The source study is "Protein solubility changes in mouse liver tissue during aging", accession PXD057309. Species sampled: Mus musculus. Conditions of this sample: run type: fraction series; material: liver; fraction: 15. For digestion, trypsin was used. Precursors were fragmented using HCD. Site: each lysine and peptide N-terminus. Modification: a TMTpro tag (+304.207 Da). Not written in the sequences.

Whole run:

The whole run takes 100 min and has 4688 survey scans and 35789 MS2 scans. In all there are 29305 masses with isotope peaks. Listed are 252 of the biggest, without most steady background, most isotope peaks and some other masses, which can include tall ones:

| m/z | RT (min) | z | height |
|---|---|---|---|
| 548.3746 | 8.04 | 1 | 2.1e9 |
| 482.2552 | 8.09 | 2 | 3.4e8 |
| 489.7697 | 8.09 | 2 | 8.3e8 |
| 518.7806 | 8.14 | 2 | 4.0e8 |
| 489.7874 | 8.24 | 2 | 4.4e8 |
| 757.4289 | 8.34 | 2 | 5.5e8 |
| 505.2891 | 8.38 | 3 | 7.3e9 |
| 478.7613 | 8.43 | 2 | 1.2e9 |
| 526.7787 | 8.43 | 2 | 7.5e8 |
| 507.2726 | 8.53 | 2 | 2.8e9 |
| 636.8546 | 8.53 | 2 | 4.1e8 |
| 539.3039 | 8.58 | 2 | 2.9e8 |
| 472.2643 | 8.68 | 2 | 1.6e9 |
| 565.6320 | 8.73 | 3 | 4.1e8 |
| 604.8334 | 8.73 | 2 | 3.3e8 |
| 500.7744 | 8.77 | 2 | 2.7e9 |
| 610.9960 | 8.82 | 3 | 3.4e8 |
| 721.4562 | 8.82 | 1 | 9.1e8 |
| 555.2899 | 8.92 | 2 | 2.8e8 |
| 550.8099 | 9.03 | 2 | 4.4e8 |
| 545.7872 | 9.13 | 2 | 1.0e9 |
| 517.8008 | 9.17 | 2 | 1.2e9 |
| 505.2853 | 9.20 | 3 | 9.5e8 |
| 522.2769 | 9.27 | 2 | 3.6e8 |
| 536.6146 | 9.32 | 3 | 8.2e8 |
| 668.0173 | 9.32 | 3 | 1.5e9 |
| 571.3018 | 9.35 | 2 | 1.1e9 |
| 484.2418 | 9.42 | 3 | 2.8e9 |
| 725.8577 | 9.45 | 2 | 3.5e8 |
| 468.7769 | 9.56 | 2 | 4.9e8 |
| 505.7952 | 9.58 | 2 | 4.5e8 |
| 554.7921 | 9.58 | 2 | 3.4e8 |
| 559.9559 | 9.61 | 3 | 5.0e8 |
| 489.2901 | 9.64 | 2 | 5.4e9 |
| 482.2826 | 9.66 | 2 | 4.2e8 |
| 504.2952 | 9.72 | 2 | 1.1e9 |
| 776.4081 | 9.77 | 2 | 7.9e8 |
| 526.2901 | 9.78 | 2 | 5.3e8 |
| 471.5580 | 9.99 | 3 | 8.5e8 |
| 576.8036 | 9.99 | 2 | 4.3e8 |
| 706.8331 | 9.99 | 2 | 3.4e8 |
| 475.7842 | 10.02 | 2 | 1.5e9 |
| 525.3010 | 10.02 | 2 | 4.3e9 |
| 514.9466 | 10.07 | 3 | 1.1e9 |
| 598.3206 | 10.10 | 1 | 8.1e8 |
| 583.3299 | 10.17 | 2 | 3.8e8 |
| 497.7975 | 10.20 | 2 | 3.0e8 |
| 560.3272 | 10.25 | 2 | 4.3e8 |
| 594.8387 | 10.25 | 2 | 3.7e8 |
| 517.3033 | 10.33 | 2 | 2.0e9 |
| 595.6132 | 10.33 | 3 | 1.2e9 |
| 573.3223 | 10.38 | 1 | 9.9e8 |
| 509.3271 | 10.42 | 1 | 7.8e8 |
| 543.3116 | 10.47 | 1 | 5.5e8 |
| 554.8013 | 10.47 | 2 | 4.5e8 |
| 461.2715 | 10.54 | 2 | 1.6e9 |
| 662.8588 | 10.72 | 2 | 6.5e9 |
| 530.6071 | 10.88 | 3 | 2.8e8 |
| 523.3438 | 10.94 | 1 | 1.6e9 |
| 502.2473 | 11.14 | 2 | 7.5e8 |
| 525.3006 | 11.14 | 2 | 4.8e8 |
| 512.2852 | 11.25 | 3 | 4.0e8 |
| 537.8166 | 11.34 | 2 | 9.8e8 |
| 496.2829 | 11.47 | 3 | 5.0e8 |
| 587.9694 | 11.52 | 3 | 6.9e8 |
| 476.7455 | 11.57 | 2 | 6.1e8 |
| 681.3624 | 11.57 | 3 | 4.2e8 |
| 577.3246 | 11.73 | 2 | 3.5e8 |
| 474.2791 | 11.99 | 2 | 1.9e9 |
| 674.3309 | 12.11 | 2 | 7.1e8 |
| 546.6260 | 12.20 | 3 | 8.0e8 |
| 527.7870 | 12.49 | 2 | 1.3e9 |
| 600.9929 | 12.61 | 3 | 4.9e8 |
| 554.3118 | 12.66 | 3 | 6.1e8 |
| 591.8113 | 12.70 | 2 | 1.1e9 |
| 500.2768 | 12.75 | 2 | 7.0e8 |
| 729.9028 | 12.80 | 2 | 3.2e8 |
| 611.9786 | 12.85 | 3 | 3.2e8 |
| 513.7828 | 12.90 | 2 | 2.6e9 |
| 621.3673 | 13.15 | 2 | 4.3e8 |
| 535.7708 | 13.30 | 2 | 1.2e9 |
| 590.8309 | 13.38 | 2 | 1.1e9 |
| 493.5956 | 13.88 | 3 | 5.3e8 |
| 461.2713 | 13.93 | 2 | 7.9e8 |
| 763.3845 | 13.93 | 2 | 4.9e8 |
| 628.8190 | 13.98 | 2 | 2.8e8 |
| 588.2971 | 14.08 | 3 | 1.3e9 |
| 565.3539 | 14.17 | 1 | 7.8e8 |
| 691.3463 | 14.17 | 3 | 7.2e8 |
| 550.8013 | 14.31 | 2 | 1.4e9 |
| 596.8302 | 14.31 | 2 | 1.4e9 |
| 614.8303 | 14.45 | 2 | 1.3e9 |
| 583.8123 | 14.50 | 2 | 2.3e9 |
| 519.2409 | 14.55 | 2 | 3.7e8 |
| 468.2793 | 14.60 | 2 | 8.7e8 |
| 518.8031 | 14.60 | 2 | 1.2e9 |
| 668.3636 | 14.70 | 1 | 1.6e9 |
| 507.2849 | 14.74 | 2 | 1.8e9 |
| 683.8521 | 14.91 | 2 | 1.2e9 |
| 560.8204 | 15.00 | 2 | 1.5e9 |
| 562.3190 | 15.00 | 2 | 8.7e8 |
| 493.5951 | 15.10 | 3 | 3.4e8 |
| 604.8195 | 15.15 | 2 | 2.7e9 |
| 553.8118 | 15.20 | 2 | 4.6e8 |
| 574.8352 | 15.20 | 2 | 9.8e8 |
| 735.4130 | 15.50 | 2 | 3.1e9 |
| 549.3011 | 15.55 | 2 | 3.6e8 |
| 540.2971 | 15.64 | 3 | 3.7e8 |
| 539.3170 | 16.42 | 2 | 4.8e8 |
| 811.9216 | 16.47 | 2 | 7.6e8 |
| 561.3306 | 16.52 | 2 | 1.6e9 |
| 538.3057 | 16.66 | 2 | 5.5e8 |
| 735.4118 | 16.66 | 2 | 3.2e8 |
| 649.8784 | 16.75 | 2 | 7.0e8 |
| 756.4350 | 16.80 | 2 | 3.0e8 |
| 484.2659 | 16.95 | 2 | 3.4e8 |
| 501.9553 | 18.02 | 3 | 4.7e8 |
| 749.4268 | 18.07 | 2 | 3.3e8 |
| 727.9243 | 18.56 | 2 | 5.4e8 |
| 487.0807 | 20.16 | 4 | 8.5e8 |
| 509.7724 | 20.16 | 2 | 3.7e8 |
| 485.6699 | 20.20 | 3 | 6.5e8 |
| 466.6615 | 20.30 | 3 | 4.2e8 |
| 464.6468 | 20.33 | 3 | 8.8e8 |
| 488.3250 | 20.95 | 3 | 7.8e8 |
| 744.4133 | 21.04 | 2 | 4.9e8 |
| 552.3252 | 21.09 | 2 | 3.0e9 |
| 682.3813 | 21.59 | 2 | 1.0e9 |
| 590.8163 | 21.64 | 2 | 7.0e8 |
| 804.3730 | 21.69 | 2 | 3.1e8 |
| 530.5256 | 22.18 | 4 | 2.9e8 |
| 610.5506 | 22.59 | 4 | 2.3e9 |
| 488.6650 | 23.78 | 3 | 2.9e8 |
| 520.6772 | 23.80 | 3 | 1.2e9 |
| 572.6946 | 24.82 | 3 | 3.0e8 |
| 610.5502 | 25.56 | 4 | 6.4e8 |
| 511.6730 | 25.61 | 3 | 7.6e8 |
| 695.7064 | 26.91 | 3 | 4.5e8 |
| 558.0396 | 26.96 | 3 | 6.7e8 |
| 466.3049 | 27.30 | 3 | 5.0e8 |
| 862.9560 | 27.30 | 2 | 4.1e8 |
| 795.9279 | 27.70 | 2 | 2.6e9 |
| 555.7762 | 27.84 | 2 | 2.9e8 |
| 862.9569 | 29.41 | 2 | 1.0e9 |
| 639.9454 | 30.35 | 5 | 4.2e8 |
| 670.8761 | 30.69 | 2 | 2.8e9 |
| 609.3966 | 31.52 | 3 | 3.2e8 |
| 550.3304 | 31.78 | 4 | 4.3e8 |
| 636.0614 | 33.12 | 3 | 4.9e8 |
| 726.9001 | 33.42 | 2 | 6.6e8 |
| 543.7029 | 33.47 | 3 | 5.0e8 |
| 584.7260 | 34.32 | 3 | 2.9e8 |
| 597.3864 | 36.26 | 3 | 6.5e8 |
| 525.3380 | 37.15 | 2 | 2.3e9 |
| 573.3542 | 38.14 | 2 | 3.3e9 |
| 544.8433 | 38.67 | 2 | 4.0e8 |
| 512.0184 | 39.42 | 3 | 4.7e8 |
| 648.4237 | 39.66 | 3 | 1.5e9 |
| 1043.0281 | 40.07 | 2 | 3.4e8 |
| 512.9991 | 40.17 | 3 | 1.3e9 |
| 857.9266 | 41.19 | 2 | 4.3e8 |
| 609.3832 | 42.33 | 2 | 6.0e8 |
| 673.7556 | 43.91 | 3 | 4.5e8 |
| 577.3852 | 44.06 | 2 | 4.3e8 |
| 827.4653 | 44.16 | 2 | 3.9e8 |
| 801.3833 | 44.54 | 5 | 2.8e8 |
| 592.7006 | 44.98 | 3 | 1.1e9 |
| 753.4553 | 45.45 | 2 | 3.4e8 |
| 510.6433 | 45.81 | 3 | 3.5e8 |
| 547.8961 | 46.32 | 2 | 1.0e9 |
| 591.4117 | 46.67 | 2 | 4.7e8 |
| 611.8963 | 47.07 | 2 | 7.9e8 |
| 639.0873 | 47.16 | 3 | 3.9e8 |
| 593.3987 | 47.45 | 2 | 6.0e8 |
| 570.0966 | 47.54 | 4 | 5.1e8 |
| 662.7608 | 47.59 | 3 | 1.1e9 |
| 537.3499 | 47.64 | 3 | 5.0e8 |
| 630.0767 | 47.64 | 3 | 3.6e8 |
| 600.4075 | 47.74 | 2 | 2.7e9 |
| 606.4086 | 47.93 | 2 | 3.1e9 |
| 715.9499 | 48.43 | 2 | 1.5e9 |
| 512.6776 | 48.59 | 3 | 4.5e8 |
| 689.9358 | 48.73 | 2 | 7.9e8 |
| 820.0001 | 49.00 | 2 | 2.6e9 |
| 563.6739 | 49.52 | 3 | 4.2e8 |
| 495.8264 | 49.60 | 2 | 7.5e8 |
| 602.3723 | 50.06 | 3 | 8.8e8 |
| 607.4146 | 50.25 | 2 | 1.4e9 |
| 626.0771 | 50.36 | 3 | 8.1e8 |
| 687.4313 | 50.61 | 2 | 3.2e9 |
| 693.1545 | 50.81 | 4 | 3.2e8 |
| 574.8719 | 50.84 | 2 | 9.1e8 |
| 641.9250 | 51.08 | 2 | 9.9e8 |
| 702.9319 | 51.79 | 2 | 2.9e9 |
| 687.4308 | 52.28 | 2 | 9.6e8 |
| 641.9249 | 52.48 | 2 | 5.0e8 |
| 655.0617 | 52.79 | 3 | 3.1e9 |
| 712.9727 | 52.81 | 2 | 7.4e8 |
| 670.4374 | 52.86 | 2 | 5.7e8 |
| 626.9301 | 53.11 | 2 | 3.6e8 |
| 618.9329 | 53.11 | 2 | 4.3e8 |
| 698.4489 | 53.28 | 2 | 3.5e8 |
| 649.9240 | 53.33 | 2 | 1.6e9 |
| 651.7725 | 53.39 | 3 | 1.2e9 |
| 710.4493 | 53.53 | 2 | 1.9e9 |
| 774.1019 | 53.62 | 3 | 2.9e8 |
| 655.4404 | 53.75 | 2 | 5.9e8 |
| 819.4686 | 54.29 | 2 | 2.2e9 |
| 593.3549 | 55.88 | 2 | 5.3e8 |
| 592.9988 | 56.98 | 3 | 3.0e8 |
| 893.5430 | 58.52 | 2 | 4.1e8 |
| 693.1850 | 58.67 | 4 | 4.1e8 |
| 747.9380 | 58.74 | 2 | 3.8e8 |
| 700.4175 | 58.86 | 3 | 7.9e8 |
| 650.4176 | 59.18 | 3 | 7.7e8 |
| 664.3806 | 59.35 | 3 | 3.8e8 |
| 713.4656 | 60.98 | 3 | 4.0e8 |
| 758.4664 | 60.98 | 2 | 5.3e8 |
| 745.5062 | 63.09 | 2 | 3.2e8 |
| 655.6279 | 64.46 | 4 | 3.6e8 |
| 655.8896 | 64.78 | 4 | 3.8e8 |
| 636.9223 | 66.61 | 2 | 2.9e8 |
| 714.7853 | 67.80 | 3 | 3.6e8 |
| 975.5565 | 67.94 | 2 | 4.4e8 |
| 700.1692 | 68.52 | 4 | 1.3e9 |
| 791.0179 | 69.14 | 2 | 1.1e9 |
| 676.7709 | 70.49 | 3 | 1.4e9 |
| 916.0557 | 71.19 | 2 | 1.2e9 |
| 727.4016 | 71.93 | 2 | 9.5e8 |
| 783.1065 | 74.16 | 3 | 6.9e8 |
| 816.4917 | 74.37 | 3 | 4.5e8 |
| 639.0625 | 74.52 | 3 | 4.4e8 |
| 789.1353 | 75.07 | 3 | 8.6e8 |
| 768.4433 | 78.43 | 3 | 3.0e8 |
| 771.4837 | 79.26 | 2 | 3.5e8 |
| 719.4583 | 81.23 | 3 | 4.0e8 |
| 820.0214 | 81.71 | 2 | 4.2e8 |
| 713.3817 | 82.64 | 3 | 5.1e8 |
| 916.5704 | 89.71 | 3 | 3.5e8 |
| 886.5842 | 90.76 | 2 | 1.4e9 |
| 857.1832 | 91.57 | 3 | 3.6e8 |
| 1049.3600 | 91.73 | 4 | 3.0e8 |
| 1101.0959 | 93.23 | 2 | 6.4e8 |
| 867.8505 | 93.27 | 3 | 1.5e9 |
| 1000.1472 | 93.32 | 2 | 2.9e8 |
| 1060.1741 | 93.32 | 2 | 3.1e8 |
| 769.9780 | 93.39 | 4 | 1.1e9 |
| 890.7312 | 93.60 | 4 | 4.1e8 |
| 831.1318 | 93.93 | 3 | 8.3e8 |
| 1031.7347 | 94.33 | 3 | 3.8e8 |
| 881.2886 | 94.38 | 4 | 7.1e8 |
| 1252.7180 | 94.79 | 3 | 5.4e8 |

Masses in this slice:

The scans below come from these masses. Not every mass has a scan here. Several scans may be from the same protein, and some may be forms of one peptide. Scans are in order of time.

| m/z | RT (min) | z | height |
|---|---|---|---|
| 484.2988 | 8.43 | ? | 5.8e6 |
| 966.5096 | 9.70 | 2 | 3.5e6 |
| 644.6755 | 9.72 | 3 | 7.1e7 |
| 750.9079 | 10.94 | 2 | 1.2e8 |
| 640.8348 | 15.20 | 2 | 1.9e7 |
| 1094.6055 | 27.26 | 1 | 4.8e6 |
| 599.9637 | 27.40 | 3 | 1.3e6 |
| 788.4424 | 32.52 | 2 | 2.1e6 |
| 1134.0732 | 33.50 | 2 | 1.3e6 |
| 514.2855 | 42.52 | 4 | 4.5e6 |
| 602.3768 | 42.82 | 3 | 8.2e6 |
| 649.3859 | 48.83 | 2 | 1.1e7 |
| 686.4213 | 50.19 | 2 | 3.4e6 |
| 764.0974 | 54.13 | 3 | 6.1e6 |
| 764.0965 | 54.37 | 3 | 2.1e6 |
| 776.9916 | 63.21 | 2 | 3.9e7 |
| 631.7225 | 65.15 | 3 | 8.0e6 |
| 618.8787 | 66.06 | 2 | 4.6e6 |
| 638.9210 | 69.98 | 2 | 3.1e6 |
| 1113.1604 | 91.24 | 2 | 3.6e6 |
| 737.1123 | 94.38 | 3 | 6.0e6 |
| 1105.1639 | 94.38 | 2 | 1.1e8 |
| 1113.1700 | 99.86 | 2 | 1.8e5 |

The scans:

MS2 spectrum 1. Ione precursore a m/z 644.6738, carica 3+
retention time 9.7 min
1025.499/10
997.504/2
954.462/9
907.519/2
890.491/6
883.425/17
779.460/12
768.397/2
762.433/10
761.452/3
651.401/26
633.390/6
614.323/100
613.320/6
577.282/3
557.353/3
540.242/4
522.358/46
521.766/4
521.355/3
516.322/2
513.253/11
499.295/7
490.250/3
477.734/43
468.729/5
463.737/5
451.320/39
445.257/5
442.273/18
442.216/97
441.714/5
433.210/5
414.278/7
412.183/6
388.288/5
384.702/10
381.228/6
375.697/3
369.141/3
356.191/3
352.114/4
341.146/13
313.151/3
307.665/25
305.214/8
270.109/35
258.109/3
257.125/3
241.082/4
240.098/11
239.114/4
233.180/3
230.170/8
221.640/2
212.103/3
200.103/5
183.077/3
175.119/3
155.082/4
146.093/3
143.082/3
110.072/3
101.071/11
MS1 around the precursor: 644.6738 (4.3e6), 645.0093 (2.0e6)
Peptide candidates:
- HGDPGDAAQQEAK - near certain
What each peak is: 101.071 -> Q immonium | 110.072 -> H immonium | 143.082 -> int. AA | 155.082 -> int. PG | 200.103 -> int. AQ | 221.640 -> b1++ | 240.098 -> int. QE-H2O | 257.125 -> int. QQ | 258.109 -> int. QE | 270.109 -> int. GDP | 305.214 -> whole tag | 307.665 -> b3++ | 341.146 -> int. PGDA | 356.191 -> b4++ | 375.697 -> b5-H2O++ | 381.228 -> y4-H2O++ | 384.702 -> b5++ | 412.183 -> int. PGDAA | 414.278 -> a1 | 433.210 -> b6-H2O++ | 442.216 -> b6++ | 442.273 -> b1 | 445.257 -> y5-H2O++ | 451.320 -> y1 | 468.729 -> b7-H2O++ | 477.734 -> b7++ | 499.295 -> b2 | 513.253 -> b8++ | 522.358 -> y2 | 540.242 -> int. PGDAAQ | 577.282 -> b9++ | 614.323 -> b3 | 633.390 -> y3-H2O | 651.401 -> y3 | 761.452 -> y4-H2O | 762.433 -> y4-NH3 | 768.397 -> b5 | 779.460 -> y4 | 883.425 -> b6 | 890.491 -> y5-NH3 | 907.519 -> y5 | 954.462 -> b7 | 997.504 -> a8 | 1025.499 -> b8

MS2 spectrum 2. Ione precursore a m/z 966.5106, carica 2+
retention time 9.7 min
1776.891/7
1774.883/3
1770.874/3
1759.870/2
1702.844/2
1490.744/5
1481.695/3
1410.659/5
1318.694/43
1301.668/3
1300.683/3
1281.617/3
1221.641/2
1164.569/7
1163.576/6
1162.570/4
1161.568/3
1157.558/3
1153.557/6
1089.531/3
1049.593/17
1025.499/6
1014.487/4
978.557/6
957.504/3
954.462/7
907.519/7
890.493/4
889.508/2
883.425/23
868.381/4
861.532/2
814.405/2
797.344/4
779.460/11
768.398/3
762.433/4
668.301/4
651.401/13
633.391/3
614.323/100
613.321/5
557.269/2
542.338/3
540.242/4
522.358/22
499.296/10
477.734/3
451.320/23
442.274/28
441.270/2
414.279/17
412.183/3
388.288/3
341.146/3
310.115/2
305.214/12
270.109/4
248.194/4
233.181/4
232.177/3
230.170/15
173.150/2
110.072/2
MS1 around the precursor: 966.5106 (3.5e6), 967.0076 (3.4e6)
Same neutral mass as scan 1, in a different charge state and at about the same time. Shared peaks include that scan's b7, b7++, b8, y1, y2, y3, y4 and y5.
Peptide candidates:
- HGDPGDAAQQEAK - near certain
What each peak is: 110.072 -> H immonium | 270.109 -> int. GDP | 305.214 -> whole tag | 341.146 -> int. PGDA | 412.183 -> int. PGDAA | 414.279 -> a1 | 442.274 -> b1 | 451.320 -> y1 | 477.734 -> b7++ | 499.296 -> b2 | 522.358 -> y2 | 540.242 -> int. PGDAAQ | 614.323 -> b3 | 633.391 -> y3-H2O | 651.401 -> y3 | 762.433 -> y4-NH3 | 768.398 -> b5 | 779.460 -> y4 | 883.425 -> b6 | 889.508 -> y5-H2O | 890.493 -> y5-NH3 | 907.519 -> y5 | 954.462 -> b7 | 957.504 -> precursor-H2O++ | 978.557 -> y6 | 1025.499 -> b8 | 1049.593 -> y7 | 1153.557 -> b9 | 1221.641 -> y9 | 1281.617 -> b10 | 1300.683 -> y10-H2O | 1301.668 -> y10-NH3 | 1318.694 -> y10 | 1410.659 -> b11 | 1481.695 -> b12 | 1490.744 -> y12

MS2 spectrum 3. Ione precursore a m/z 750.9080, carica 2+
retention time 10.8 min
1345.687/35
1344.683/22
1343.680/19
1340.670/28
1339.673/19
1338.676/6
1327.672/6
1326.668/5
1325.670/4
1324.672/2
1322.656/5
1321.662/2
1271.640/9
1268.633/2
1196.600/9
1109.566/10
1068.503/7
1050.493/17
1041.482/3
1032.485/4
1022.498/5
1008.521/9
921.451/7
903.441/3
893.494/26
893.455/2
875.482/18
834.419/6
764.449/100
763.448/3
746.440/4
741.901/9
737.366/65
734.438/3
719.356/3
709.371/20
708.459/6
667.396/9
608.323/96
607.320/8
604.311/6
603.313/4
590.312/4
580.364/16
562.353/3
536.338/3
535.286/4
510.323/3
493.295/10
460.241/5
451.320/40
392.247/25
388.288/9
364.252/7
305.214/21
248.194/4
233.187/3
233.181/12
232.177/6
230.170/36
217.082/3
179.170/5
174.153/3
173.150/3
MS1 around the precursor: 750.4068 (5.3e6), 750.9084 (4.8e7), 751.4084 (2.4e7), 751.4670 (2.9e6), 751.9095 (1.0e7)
Peptide candidates:
- STDEPSEK - near certain
What each peak is: 217.082 -> int. TD | 305.214 -> whole tag | 364.252 -> a1 | 392.247 -> b1 | 451.320 -> y1 | 493.295 -> b2 | 562.353 -> y2-H2O | 580.364 -> y2 | 590.312 -> b3-H2O | 608.323 -> b3 | 667.396 -> y3 | 709.371 -> a4 | 719.356 -> b4-H2O | 737.366 -> b4 | 741.901 -> precursor-H2O++ | 746.440 -> y4-H2O | 764.449 -> y4 | 834.419 -> b5 | 875.482 -> y5-H2O | 893.455 -> a6 | 893.494 -> y5 | 903.441 -> b6-H2O | 921.451 -> b6 | 1008.521 -> y6 | 1022.498 -> a7 | 1032.485 -> b7-H2O | 1050.493 -> b7 | 1109.566 -> y7

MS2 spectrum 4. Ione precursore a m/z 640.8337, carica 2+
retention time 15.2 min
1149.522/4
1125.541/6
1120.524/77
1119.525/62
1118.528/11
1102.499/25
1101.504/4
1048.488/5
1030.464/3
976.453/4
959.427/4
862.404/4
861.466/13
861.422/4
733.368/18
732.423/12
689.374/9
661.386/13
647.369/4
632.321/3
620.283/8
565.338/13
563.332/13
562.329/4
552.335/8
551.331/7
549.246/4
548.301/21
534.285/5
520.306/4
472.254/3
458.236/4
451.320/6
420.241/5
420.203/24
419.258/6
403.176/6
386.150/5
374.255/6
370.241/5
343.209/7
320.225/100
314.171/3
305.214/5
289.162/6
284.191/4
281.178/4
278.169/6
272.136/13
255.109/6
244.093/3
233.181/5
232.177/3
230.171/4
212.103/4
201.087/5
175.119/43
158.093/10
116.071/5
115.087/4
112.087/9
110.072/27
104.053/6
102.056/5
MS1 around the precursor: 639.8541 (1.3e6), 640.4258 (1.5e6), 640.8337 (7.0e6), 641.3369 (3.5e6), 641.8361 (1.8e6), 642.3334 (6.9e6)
Peptide candidates:
- NEIAEMNR - near certain
What each peak is: 102.056 -> E immonium | 104.053 -> M immonium | 112.087 -> R-NH3 immonium | 158.093 -> y1-NH3 | 175.119 -> y1 | 272.136 -> y2-NH3 | 289.162 -> y2 | 305.214 -> whole tag | 314.171 -> int. EIA | 403.176 -> y3-NH3 | 419.258 -> b1 | 420.203 -> y3 | 520.306 -> a2 | 548.301 -> b2 | 549.246 -> y4 | 620.283 -> y5 | 632.321 -> precursor-NH3++ | 661.386 -> b3 | 732.423 -> b4 | 733.368 -> y6 | 861.466 -> b5 | 862.404 -> y7

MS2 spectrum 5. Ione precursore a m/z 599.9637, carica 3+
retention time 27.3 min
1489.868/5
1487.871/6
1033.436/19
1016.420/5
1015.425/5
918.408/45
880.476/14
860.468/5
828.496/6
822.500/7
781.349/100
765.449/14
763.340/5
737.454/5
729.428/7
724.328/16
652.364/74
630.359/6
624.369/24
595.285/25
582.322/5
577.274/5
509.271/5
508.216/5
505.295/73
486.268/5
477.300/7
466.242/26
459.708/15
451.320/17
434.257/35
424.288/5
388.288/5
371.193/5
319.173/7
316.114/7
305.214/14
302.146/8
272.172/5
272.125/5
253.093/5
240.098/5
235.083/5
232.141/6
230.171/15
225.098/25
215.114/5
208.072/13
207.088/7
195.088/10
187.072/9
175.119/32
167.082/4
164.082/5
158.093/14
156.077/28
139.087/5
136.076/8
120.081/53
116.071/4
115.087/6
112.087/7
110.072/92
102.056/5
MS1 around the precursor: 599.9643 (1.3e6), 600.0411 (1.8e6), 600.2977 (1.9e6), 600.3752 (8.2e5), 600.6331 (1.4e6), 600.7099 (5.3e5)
Peptide candidates:
- EAFIDHGEEFSGR - near certain
What each peak is: 102.056 -> E immonium | 110.072 -> H immonium | 112.087 -> R-NH3 immonium | 120.081 -> F immonium | 158.093 -> y1-NH3 | 175.119 -> y1 | 187.072 -> int. GE | 195.088 -> int. HG | 215.114 -> y2-NH3 | 225.098 -> int. DH-CO | 232.141 -> y2 | 253.093 -> int. DH | 302.146 -> y3-NH3 | 305.214 -> whole tag | 316.114 -> int. GEE | 319.173 -> y3 | 434.257 -> b1 | 459.708 -> y8++ | 466.242 -> y4 | 477.300 -> a2 | 505.295 -> b2 | 508.216 -> y9-H2O++ | 509.271 -> b6++ | 577.274 -> y5-H2O | 595.285 -> y5 | 624.369 -> a3 | 652.364 -> b3 | 724.328 -> y6 | 737.454 -> a4 | 763.340 -> y7-H2O | 765.449 -> b4 | 781.349 -> y7 | 880.476 -> b5 | 918.408 -> y8 | 1015.425 -> y9-H2O | 1016.420 -> y9-H2O isotope | 1033.436 -> y9

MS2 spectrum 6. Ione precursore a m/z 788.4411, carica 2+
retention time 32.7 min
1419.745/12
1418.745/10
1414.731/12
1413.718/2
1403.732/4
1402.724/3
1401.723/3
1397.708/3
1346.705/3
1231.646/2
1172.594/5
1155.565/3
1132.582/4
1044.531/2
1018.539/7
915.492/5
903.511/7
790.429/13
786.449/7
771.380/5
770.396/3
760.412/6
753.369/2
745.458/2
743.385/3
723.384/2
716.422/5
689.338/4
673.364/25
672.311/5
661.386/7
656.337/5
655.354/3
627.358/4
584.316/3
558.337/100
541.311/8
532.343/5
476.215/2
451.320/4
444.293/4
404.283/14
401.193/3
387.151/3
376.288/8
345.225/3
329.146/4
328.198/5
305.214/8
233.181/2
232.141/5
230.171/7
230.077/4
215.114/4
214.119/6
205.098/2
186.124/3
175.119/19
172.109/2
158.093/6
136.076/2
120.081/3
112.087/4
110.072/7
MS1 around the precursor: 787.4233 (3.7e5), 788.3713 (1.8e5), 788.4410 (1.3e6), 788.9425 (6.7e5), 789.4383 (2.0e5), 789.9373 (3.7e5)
Peptide candidates:
- VQEEIDNVIGR - near certain
What each peak is: 112.087 -> R-NH3 immonium | 158.093 -> y1-NH3 | 175.119 -> y1 | 186.124 -> int. NV-CO | 214.119 -> int. NV | 215.114 -> y2-NH3 | 230.077 -> int. DN | 232.141 -> y2 | 305.214 -> whole tag | 328.198 -> y3-NH3 | 329.146 -> int. DNV | 345.225 -> y3 | 376.288 -> a1 | 387.151 -> int. QEE | 404.283 -> b1 | 444.293 -> y4 | 532.343 -> b2 | 541.311 -> y5-NH3 | 558.337 -> y5 | 655.354 -> y6-H2O | 656.337 -> y6-NH3 | 661.386 -> b3 | 673.364 -> y6 | 786.449 -> y7 | 790.429 -> b4 | 903.511 -> b5 | 915.492 -> y8 | 1018.539 -> b6 | 1044.531 -> y9 | 1132.582 -> b7 | 1155.565 -> y10-NH3 | 1172.594 -> y10 | 1231.646 -> b8

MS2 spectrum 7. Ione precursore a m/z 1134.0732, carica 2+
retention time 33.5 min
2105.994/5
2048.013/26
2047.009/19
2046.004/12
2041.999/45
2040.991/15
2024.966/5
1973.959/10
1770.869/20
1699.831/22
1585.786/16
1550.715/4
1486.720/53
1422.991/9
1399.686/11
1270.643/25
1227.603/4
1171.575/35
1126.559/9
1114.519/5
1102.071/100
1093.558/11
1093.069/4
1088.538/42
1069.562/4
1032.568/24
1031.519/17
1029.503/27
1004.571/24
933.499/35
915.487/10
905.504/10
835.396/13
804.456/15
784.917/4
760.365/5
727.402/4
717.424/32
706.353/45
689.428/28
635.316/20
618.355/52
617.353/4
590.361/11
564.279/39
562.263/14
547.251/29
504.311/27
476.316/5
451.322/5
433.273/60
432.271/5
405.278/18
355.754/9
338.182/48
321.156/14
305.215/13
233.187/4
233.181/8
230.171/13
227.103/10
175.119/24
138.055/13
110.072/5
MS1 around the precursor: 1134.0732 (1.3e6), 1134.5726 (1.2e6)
Peptide candidates:
- QANVSEVM[+15.9949]GPVEAAPEYR - near certain
What each peak is: 175.119 -> y1 | 227.103 -> int. PE | 305.215 -> whole tag | 321.156 -> y2-NH3 | 338.182 -> y2 | 405.278 -> a1 | 433.273 -> b1 | 476.316 -> a2 | 504.311 -> b2 | 547.251 -> y4-NH3 | 564.279 -> y4 | 590.361 -> a3 | 618.355 -> b3 | 635.316 -> y5 | 689.428 -> a4 | 706.353 -> y6 | 717.424 -> b4 | 804.456 -> b5 | 835.396 -> y7 | 905.504 -> a6 | 915.487 -> b6-H2O | 933.499 -> b6 | 1004.571 -> a7 | 1031.519 -> y9 | 1032.568 -> b7 | 1088.538 -> y10 | 1102.071 -> precursor-CH4SO++ | 1171.575 -> y11-CH4SO | 1270.643 -> y12-CH4SO | 1399.686 -> y13-CH4SO | 1486.720 -> y14-CH4SO | 1550.715 -> y14 | 1585.786 -> y15-CH4SO | 1699.831 -> y16-CH4SO | 1770.869 -> y17-CH4SO

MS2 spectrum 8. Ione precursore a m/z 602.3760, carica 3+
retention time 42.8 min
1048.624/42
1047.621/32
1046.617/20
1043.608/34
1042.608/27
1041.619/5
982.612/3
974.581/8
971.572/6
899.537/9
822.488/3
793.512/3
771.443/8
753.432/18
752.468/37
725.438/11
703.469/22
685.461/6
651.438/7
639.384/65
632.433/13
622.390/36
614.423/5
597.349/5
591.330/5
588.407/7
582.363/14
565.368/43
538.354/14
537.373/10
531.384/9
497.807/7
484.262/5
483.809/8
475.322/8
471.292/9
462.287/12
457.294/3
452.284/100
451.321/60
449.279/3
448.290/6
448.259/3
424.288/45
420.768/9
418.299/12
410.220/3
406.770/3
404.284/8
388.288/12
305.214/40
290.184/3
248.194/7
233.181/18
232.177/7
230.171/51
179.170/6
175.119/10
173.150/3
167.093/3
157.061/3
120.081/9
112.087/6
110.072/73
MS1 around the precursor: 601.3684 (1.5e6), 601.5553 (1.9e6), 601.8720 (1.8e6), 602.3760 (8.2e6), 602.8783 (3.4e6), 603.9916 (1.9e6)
Peptide candidates:
- LLTAHTAAALSK - near certain
What each peak is: 110.072 -> H immonium | 305.214 -> whole tag | 418.299 -> b1 | 420.768 -> b5++ | 451.321 -> y1 | 462.287 -> b6-H2O++ | 471.292 -> b6++ | 497.807 -> b7-H2O++ | 531.384 -> b2 | 538.354 -> y2 | 614.423 -> b3-H2O | 632.433 -> b3 | 651.438 -> y3 | 685.461 -> b4-H2O | 703.469 -> b4 | 793.512 -> y5

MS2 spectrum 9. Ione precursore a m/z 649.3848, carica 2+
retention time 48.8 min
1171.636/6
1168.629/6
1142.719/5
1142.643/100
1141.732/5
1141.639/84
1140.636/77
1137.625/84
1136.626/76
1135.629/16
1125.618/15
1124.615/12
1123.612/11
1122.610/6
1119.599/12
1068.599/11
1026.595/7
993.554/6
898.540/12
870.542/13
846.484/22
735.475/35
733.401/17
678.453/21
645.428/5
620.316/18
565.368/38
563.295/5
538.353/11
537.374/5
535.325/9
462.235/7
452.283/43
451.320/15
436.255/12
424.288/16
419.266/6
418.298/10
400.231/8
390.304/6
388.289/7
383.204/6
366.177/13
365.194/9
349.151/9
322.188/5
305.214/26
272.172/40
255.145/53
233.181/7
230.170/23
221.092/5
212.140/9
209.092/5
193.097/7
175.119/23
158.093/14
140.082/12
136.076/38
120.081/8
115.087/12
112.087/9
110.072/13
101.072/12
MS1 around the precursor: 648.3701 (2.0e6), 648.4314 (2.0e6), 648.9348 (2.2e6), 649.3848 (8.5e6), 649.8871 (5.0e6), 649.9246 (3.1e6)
Peptide candidates:
- FLLGYQPR - near certain
What each peak is: 101.072 -> Q immonium | 112.087 -> R-NH3 immonium | 120.081 -> F immonium | 136.076 -> Y immonium | 158.093 -> y1-NH3 | 175.119 -> y1 | 255.145 -> y2-NH3 | 272.172 -> y2 | 305.214 -> whole tag | 349.151 -> int. GYQ | 383.204 -> y3-NH3 | 400.231 -> y3 | 424.288 -> a1 | 452.283 -> b1 | 462.235 -> int. LGYQ | 537.374 -> a2 | 563.295 -> y4 | 565.368 -> b2 | 620.316 -> y5 | 678.453 -> b3 | 733.401 -> y6 | 735.475 -> b4 | 846.484 -> y7 | 870.542 -> a5 | 898.540 -> b5 | 1026.595 -> b6

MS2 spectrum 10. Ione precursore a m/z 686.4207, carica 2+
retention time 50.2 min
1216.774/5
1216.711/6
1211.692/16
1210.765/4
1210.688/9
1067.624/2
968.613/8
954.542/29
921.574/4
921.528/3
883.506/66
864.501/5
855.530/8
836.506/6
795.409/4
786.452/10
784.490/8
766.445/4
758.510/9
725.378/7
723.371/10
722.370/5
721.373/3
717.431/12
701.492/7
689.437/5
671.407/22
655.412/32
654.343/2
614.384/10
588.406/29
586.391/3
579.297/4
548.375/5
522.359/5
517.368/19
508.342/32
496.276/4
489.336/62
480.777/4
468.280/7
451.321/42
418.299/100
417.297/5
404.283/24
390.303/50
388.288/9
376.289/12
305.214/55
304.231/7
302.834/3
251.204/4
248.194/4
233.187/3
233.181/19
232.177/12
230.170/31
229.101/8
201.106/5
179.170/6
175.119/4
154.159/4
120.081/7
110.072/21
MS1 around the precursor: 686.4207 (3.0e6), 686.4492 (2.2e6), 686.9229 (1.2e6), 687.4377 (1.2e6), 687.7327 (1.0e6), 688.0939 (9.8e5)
Peptide candidates:
- IAPMFGK - near certain
What each peak is: 120.081 -> F immonium | 201.106 -> int. PM-CO | 229.101 -> int. PM | 305.214 -> whole tag | 390.303 -> a1 | 418.299 -> b1 | 451.321 -> y1 | 489.336 -> b2 | 508.342 -> y2 | 586.391 -> b3 | 655.412 -> y3 | 689.437 -> a4 | 717.431 -> b4 | 786.452 -> y4 | 836.506 -> a5 | 864.501 -> b5 | 883.506 -> y5 | 921.528 -> b6 | 954.542 -> y6
Likely also present: VLALGYK, 2+, precursor 686.45. Ions: 517.368 -> b2 | 588.406 -> b3 | 614.384 -> y2 | 671.407 -> y3 | 701.492 -> b4 | 758.510 -> b5 | 784.490 -> y4 | 855.530 -> y5 | 921.574 -> b6 | 968.613 -> y6

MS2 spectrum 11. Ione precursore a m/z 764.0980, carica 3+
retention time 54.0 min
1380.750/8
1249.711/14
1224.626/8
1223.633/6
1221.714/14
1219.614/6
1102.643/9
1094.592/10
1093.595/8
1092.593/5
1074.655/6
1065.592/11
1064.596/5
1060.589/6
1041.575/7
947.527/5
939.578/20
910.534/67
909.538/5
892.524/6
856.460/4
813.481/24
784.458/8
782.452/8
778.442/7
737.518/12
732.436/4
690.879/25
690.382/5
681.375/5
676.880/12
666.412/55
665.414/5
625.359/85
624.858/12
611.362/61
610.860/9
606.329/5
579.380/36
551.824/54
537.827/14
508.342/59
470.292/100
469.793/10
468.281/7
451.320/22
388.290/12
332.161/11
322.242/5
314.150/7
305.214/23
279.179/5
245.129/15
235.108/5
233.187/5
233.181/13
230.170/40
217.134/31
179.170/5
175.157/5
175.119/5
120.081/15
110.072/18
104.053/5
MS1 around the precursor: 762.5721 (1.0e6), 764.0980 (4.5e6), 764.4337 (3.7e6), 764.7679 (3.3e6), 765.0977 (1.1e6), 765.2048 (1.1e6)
Peptide candidates:
- KSDYFMPFSAGK - near certain
What each peak is: 104.053 -> M immonium | 120.081 -> F immonium | 217.134 -> int. PF-CO | 235.108 -> int. FS | 245.129 -> int. PF | 305.214 -> whole tag | 314.150 -> int. PFS-H2O | 332.161 -> int. PFS | 451.320 -> y1 | 470.292 -> b3++ | 508.342 -> y2 | 551.824 -> b4++ | 579.380 -> y3 | 625.359 -> b5++ | 666.412 -> y4 | 690.879 -> b6++ | 737.518 -> b1 | 813.481 -> y5 | 856.460 -> b9++ | 892.524 -> y6-H2O | 910.534 -> y6 | 939.578 -> b3 | 1041.575 -> y7 | 1102.643 -> b4 | 1221.714 -> a5 | 1249.711 -> b5 | 1380.750 -> b6

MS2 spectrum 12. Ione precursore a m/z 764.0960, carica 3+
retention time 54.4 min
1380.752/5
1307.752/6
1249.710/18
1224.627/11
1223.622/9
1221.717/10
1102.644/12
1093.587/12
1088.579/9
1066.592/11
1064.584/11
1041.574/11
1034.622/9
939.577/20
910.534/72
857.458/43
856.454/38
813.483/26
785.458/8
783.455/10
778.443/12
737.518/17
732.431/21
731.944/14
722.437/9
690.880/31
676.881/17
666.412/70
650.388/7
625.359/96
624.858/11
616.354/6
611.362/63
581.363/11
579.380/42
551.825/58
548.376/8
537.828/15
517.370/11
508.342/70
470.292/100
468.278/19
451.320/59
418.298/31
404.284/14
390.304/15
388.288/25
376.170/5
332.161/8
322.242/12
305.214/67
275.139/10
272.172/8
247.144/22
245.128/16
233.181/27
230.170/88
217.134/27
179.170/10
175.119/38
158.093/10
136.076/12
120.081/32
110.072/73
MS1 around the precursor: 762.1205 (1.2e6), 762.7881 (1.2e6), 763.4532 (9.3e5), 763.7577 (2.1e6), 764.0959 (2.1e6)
The same precursor as scan 11 and at about the same time. The peaks in common include that scan's b9++, y1, y2, y3, y4, y5, y6 and y7.
Peptide candidates:
- KSDYFMPFSAGK - near certain
What each peak is: 120.081 -> F immonium | 136.076 -> Y immonium | 217.134 -> int. PF-CO | 245.128 -> int. PF | 305.214 -> whole tag | 332.161 -> int. PFS | 376.170 -> int. FMP | 451.320 -> y1 | 470.292 -> b3++ | 508.342 -> y2 | 551.825 -> b4++ | 579.380 -> y3 | 616.354 -> b5-H2O++ | 625.359 -> b5++ | 666.412 -> y4 | 690.880 -> b6++ | 737.518 -> b1 | 813.483 -> y5 | 856.454 -> b9++ | 910.534 -> y6 | 939.577 -> b3 | 1041.574 -> y7 | 1102.644 -> b4 | 1221.717 -> a5 | 1249.710 -> b5 | 1380.752 -> b6

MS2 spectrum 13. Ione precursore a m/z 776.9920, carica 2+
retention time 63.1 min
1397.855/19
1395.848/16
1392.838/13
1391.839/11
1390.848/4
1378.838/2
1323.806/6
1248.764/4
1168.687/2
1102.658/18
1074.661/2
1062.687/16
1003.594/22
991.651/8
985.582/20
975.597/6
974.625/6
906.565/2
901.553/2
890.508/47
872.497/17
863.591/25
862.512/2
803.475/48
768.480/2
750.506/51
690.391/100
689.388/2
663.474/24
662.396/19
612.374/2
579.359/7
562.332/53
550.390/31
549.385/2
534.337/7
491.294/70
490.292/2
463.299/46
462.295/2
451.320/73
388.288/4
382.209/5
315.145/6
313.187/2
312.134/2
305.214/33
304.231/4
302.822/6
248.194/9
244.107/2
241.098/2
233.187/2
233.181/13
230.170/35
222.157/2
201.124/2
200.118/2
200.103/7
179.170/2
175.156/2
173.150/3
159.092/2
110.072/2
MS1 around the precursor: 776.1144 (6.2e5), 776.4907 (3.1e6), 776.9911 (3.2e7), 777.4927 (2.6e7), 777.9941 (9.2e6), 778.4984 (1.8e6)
Peptide candidates:
- WAQISLVK - near certain
What each peak is: 159.092 -> W immonium | 200.103 -> int. AQ | 201.124 -> int. IS | 305.214 -> whole tag | 313.187 -> int. AQI | 451.320 -> y1 | 463.299 -> a1 | 491.294 -> b1 | 534.337 -> a2 | 550.390 -> y2 | 562.332 -> b2 | 662.396 -> a3 | 663.474 -> y3 | 690.391 -> b3 | 750.506 -> y4 | 768.480 -> precursor-NH3++ | 803.475 -> b4 | 862.512 -> a5 | 863.591 -> y5 | 872.497 -> b5-H2O | 890.508 -> b5 | 974.625 -> y6-NH3 | 975.597 -> a6 | 985.582 -> b6-H2O | 991.651 -> y6 | 1003.594 -> b6 | 1062.687 -> y7 | 1074.661 -> a7 | 1102.658 -> b7

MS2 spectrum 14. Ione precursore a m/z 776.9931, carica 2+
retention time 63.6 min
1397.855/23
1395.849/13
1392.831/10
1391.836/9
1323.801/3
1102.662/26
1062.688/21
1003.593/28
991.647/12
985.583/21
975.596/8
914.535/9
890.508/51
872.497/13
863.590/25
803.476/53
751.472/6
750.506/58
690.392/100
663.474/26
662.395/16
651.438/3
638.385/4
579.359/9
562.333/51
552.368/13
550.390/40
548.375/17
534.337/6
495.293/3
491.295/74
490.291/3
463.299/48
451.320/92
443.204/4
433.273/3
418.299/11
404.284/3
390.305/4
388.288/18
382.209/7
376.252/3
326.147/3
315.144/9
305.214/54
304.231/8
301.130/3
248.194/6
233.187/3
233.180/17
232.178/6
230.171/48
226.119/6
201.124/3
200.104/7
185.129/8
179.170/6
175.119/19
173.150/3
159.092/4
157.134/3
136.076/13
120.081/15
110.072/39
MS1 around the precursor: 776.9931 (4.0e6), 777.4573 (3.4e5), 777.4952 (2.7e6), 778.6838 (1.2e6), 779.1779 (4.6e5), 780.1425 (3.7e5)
The same precursor as scan 13 and at about the same time. The peaks in common include scan 13's b7, y1, y2, y3, y4, y5, y6 and y7.
Peptide candidates:
- WAQISLVK - near certain
What each peak is: 159.092 -> W immonium | 200.104 -> int. AQ | 201.124 -> int. IS | 305.214 -> whole tag | 451.320 -> y1 | 463.299 -> a1 | 491.295 -> b1 | 534.337 -> a2 | 550.390 -> y2 | 562.333 -> b2 | 662.395 -> a3 | 663.474 -> y3 | 690.392 -> b3 | 750.506 -> y4 | 803.476 -> b4 | 863.590 -> y5 | 872.497 -> b5-H2O | 890.508 -> b5 | 975.596 -> a6 | 985.583 -> b6-H2O | 991.647 -> y6 | 1003.593 -> b6 | 1062.688 -> y7 | 1102.662 -> b7

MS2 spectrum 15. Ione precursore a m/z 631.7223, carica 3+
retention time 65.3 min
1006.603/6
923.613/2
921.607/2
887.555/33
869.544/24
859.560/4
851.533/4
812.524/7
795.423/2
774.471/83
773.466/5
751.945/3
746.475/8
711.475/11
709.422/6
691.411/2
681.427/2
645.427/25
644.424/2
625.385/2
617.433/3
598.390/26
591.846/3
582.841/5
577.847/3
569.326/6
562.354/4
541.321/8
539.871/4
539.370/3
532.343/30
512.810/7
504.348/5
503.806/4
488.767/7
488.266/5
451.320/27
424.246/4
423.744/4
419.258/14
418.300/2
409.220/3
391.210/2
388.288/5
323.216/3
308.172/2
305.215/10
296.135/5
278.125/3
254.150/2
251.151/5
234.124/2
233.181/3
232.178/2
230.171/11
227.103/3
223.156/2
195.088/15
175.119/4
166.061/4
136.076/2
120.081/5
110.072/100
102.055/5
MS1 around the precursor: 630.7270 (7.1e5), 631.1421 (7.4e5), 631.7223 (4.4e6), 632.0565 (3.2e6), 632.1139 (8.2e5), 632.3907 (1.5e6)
Peptide candidates:
- NLLEIHGTLFK - near certain
What each peak is: 102.055 -> E immonium | 110.072 -> H immonium | 120.081 -> F immonium | 195.088 -> int. HG | 223.156 -> int. IH-CO | 251.151 -> int. IH | 278.125 -> int. HGT-H2O | 296.135 -> int. HGT | 305.215 -> whole tag | 308.172 -> int. IHG | 409.220 -> int. IHGT | 419.258 -> b1 | 451.320 -> y1 | 503.806 -> y6++ | 504.348 -> a2 | 512.810 -> b6++ | 532.343 -> b2 | 541.321 -> b7++ | 582.841 -> b8-H2O++ | 591.846 -> b8++ | 598.390 -> y2 | 617.433 -> a3 | 645.427 -> b3 | 711.475 -> y3 | 746.475 -> a4 | 774.471 -> b4 | 812.524 -> y4 | 851.533 -> y5-H2O | 859.560 -> a5 | 869.544 -> y5 | 887.555 -> b5 | 1006.603 -> y6

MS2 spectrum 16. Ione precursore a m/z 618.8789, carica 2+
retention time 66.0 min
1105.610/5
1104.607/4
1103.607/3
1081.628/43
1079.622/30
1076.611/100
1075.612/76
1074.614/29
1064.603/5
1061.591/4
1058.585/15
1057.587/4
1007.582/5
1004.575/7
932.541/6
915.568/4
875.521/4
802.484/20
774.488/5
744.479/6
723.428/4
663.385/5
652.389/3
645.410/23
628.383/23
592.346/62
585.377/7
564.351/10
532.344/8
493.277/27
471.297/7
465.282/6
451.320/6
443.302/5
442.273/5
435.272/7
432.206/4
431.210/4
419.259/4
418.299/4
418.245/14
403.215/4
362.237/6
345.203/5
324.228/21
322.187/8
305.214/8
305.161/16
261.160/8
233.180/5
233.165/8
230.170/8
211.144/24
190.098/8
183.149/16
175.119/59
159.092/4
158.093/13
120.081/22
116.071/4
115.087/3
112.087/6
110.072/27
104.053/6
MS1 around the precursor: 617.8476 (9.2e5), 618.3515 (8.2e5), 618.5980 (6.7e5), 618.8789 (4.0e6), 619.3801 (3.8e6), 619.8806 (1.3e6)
Peptide candidates:
- GMVPILFR - near certain
What each peak is: 104.053 -> M immonium | 112.087 -> R-NH3 immonium | 120.081 -> F immonium | 158.093 -> y1-NH3 | 175.119 -> y1 | 305.161 -> y2-NH3 | 305.214 -> whole tag | 322.187 -> y2 | 324.228 -> int. PIL | 362.237 -> b1 | 418.245 -> y3-NH3 | 435.272 -> y3 | 465.282 -> a2 | 471.297 -> int. PILF | 493.277 -> b2 | 564.351 -> a3 | 592.346 -> b3 | 628.383 -> y5-NH3 | 645.410 -> y5 | 744.479 -> y6 | 774.488 -> a5 | 802.484 -> b5 | 875.521 -> y7 | 915.568 -> b6

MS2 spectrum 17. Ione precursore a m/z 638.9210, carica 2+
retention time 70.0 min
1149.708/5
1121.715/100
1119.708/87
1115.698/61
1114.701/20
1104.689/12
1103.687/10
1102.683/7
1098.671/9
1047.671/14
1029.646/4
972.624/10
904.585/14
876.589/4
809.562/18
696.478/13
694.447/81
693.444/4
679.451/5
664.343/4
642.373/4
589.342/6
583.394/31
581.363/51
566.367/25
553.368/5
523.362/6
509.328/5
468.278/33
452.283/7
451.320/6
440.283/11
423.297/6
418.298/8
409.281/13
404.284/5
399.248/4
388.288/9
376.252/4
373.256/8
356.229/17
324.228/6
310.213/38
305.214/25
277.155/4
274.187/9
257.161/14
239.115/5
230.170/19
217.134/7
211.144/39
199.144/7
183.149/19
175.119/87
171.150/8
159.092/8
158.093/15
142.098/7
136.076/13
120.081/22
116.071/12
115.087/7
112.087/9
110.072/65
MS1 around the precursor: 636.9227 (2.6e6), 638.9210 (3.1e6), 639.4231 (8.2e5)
Peptide candidates:
- YLLPIVVR - near certain
What each peak is: 112.087 -> R-NH3 immonium | 136.076 -> Y immonium | 158.093 -> y1-NH3 | 175.119 -> y1 | 257.161 -> y2-NH3 | 274.187 -> y2 | 305.214 -> whole tag | 310.213 -> int. PIV | 324.228 -> int. LLP | 356.229 -> y3-NH3 | 373.256 -> y3 | 409.281 -> int. PIVV | 423.297 -> int. LPIV | 440.283 -> a1 | 468.278 -> b1 | 553.368 -> a2 | 566.367 -> y5-NH3 | 581.363 -> b2 | 583.394 -> y5 | 679.451 -> y6-NH3 | 694.447 -> b3 | 696.478 -> y6 | 809.562 -> y7 | 876.589 -> a5 | 904.585 -> b5

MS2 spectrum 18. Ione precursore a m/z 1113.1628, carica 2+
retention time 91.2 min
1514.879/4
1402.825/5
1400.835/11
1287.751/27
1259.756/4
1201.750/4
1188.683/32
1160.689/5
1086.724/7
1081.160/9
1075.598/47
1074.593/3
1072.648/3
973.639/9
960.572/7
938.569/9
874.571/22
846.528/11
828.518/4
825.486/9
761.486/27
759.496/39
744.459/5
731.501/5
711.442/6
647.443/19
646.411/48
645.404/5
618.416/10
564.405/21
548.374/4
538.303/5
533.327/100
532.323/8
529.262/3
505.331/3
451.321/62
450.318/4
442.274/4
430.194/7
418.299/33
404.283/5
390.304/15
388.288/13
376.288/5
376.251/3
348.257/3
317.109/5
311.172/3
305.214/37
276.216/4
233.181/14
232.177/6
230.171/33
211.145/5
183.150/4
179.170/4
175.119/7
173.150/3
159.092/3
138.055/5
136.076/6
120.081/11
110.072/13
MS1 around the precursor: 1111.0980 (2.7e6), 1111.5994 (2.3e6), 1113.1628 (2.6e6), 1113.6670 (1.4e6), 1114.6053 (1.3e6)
Peptide candidates:
- LDILSNDLVINM[+15.9949]LK - near certain
What each peak is: 305.214 -> whole tag | 317.109 -> int. SND | 390.304 -> a1 | 418.299 -> b1 | 430.194 -> int. LSND | 451.321 -> y1 | 505.331 -> a2 | 533.327 -> b2 | 564.405 -> y2 | 618.416 -> a3 | 646.411 -> b3 | 647.443 -> y3-CH4SO | 711.442 -> y3 | 731.501 -> a4 | 759.496 -> b4 | 761.486 -> y4-CH4SO | 825.486 -> y4 | 828.518 -> b5-H2O | 846.528 -> b5 | 874.571 -> y5-CH4SO | 938.569 -> y5 | 960.572 -> b6 | 973.639 -> y6-CH4SO | 1075.598 -> b7 | 1081.160 -> precursor-CH4SO++ | 1086.724 -> y7-CH4SO | 1160.689 -> a8 | 1188.683 -> b8 | 1201.750 -> y8-CH4SO | 1259.756 -> a9 | 1287.751 -> b9 | 1400.835 -> b10 | 1402.825 -> y10-CH4SO | 1514.879 -> b11

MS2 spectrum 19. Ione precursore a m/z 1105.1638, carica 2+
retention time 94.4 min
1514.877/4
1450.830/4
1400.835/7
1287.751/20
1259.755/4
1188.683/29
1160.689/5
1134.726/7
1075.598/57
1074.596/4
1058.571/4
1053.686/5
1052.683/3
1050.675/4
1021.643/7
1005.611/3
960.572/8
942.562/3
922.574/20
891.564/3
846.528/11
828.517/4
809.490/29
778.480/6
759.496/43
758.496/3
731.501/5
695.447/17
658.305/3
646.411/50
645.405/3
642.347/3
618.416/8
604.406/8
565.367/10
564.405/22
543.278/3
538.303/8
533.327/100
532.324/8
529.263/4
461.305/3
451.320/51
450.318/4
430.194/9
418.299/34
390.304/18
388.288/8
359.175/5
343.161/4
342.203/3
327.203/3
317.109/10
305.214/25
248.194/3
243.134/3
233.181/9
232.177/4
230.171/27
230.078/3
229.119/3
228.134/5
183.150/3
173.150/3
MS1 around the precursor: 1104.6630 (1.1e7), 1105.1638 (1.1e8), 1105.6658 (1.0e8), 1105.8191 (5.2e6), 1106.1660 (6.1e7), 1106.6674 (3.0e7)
Relative to scan 18, the neutral mass is about 16.00 Da lighter. The peaks in common include that scan's b6, b7, b8, b9, b10, b11, y1 and y2. Moved by the same mass: that scan's y3 to 695.447, y4 to 809.490, y5 to 922.574.
Peptide candidates:
- LDILSNDLVINMLK - near certain
What each peak is: 228.134 -> int. IN | 229.119 -> int. DI | 230.078 -> int. ND | 305.214 -> whole tag | 317.109 -> int. SND | 327.203 -> int. VIN | 342.203 -> int. DIL | 343.161 -> int. NDL | 359.175 -> int. INM | 390.304 -> a1 | 418.299 -> b1 | 430.194 -> int. LSND | 451.320 -> y1 | 533.327 -> b2 | 564.405 -> y2 | 618.416 -> a3 | 646.411 -> b3 | 695.447 -> y3 | 731.501 -> a4 | 759.496 -> b4 | 809.490 -> y4 | 828.517 -> b5-H2O | 846.528 -> b5 | 922.574 -> y5 | 942.562 -> b6-H2O | 960.572 -> b6 | 1021.643 -> y6 | 1058.571 -> b7-NH3 | 1075.598 -> b7 | 1134.726 -> y7 | 1160.689 -> a8 | 1188.683 -> b8 | 1259.755 -> a9 | 1287.751 -> b9 | 1400.835 -> b10 | 1450.830 -> y10 | 1514.877 -> b11

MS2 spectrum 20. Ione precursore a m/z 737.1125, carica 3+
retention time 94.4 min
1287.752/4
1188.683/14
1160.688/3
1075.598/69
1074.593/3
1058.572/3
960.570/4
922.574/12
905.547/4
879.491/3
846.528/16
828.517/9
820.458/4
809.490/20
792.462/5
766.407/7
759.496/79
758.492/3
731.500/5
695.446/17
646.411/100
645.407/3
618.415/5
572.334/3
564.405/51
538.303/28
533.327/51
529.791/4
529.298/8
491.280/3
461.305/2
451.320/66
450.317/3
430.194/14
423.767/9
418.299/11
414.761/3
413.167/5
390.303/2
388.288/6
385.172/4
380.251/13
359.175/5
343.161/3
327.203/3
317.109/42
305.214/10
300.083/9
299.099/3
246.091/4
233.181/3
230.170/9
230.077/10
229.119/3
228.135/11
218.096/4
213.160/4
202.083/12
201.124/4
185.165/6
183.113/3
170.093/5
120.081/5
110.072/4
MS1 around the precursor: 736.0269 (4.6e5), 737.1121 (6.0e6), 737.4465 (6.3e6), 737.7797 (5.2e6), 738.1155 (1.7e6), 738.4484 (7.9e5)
Same neutral mass as scan 19, at another charge and at about the same time. Shared peaks include scan 19's b7, b8, b9, y1, y2, y3, y4 and y5.
Peptide candidates:
- LDILSNDLVINMLK - near certain
What each peak is: 183.113 -> int. LS-H2O | 185.165 -> int. LV-CO | 201.124 -> int. LS | 202.083 -> int. SN | 213.160 -> int. LV | 218.096 -> int. NM-CO | 228.135 -> int. IN | 229.119 -> int. DI | 230.077 -> int. ND | 246.091 -> int. NM | 299.099 -> int. SND-H2O | 305.214 -> whole tag | 317.109 -> int. SND | 327.203 -> int. VIN | 343.161 -> int. NDL | 359.175 -> int. INM | 390.303 -> a1 | 418.299 -> b1 | 430.194 -> int. LSND | 451.320 -> y1 | 533.327 -> b2 | 564.405 -> y2 | 618.415 -> a3 | 646.411 -> b3 | 695.446 -> y3 | 731.500 -> a4 | 759.496 -> b4 | 792.462 -> y4-NH3 | 809.490 -> y4 | 828.517 -> b5-H2O | 846.528 -> b5 | 905.547 -> y5-NH3 | 922.574 -> y5 | 960.570 -> b6 | 1058.572 -> b7-NH3 | 1075.598 -> b7 | 1160.688 -> a8 | 1188.683 -> b8 | 1287.752 -> b9

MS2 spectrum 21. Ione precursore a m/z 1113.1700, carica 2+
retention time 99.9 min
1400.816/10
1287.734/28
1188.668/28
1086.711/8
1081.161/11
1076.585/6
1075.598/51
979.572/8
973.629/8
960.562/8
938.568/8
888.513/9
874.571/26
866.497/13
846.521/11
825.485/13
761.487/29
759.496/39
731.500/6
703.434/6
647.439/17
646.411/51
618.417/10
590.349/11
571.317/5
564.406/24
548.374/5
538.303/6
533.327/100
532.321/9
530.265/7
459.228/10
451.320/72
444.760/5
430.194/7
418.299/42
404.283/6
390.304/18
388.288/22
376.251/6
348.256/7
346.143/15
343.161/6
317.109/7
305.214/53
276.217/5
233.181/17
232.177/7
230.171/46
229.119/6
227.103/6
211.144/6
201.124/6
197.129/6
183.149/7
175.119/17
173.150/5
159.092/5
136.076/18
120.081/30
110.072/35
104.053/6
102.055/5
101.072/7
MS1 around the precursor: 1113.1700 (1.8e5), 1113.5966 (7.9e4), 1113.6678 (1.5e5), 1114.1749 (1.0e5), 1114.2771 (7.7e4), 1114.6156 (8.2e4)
Same precursor as scan 18, but 9 min later. The peaks in common include that scan's b4, b5, b6, b7, y1, y2, y4 and y5.
Peptide candidates:
- LDILSNDLVINM[+15.9949]LK - very likely
What each peak is: 104.053 -> M immonium | 201.124 -> int. LS | 229.119 -> int. DI | 305.214 -> whole tag | 317.109 -> int. SND | 343.161 -> int. NDL | 390.304 -> a1 | 418.299 -> b1 | 430.194 -> int. LSND | 451.320 -> y1 | 533.327 -> b2 | 564.406 -> y2 | 618.417 -> a3 | 646.411 -> b3 | 647.439 -> y3-CH4SO | 731.500 -> a4 | 759.496 -> b4 | 761.487 -> y4-CH4SO | 825.485 -> y4 | 846.521 -> b5 | 874.571 -> y5-CH4SO | 938.568 -> y5 | 960.562 -> b6 | 1075.598 -> b7 | 1081.161 -> precursor-CH4SO++

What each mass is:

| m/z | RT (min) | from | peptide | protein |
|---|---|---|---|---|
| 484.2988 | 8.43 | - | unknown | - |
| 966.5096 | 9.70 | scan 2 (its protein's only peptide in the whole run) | HGDPGDAAQQEAK | Pdcd5 (rests on one peptide) |
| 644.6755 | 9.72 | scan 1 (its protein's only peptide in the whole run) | HGDPGDAAQQEAK | Pdcd5 (rests on one peptide) |
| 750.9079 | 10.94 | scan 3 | STDEPSEK | Fbp1 |
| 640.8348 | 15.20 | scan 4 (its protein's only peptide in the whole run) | NEIAEMNR | Krt7 (or a close relative) (rests on one peptide) |
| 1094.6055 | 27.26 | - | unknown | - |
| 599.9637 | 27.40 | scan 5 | EAFIDHGEEFSGR | a variant or close relative of Cyp2c68 |
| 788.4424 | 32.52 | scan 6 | VQEEIDNVIGR | Cyp2c68 |
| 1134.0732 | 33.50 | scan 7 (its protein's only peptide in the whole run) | QANVSEVM[+15.9949]GPVEAAPEYR | Prpf31 (rests on one peptide) |
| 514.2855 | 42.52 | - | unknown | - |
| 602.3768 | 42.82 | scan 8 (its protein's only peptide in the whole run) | LLTAHTAAALSK | Ndufv3 (rests on one peptide) |
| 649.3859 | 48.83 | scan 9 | FLLGYQPR | Supt6h |
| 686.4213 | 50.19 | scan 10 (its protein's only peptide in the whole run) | IAPMFGK | Tmem185b (rests on one peptide) |
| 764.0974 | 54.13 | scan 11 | KSDYFMPFSAGK | Cyp2c68 |
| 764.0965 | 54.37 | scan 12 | KSDYFMPFSAGK | Cyp2c68 |
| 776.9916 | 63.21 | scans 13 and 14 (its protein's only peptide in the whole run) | WAQISLVK | Man2b1 (rests on one peptide) |
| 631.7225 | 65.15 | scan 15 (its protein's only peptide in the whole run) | NLLEIHGTLFK | Sirt5 (rests on one peptide) |
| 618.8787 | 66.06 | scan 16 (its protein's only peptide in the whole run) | GMVPILFR | Slc25a51 (rests on one peptide) |
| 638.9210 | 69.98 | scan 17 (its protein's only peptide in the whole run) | YLLPIVVR | Ppp4r1 (rests on one peptide) |
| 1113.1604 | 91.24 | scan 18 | LDILSNDLVINM[+15.9949]LK | Fbp1 |
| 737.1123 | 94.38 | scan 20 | LDILSNDLVINMLK | Fbp1 |
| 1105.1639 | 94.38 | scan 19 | LDILSNDLVINMLK | Fbp1 |
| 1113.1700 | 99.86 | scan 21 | LDILSNDLVINM[+15.9949]LK | Fbp1 |

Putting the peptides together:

- Scans 3, 18, 19, 20 and 21: 2 peptides of Fructose-1,6-bisphosphatase 1 (Fbp1, Q9QXD6). These scans cover residues 74-87 and 144-151 of its 338 residues.
- Scans 5, 6, 11 and 12: 3 peptides of Cytochrome P450, family 2, subfamily c, polypeptide 68 (Cyp2c68, K7N6C2) or of its close relatives.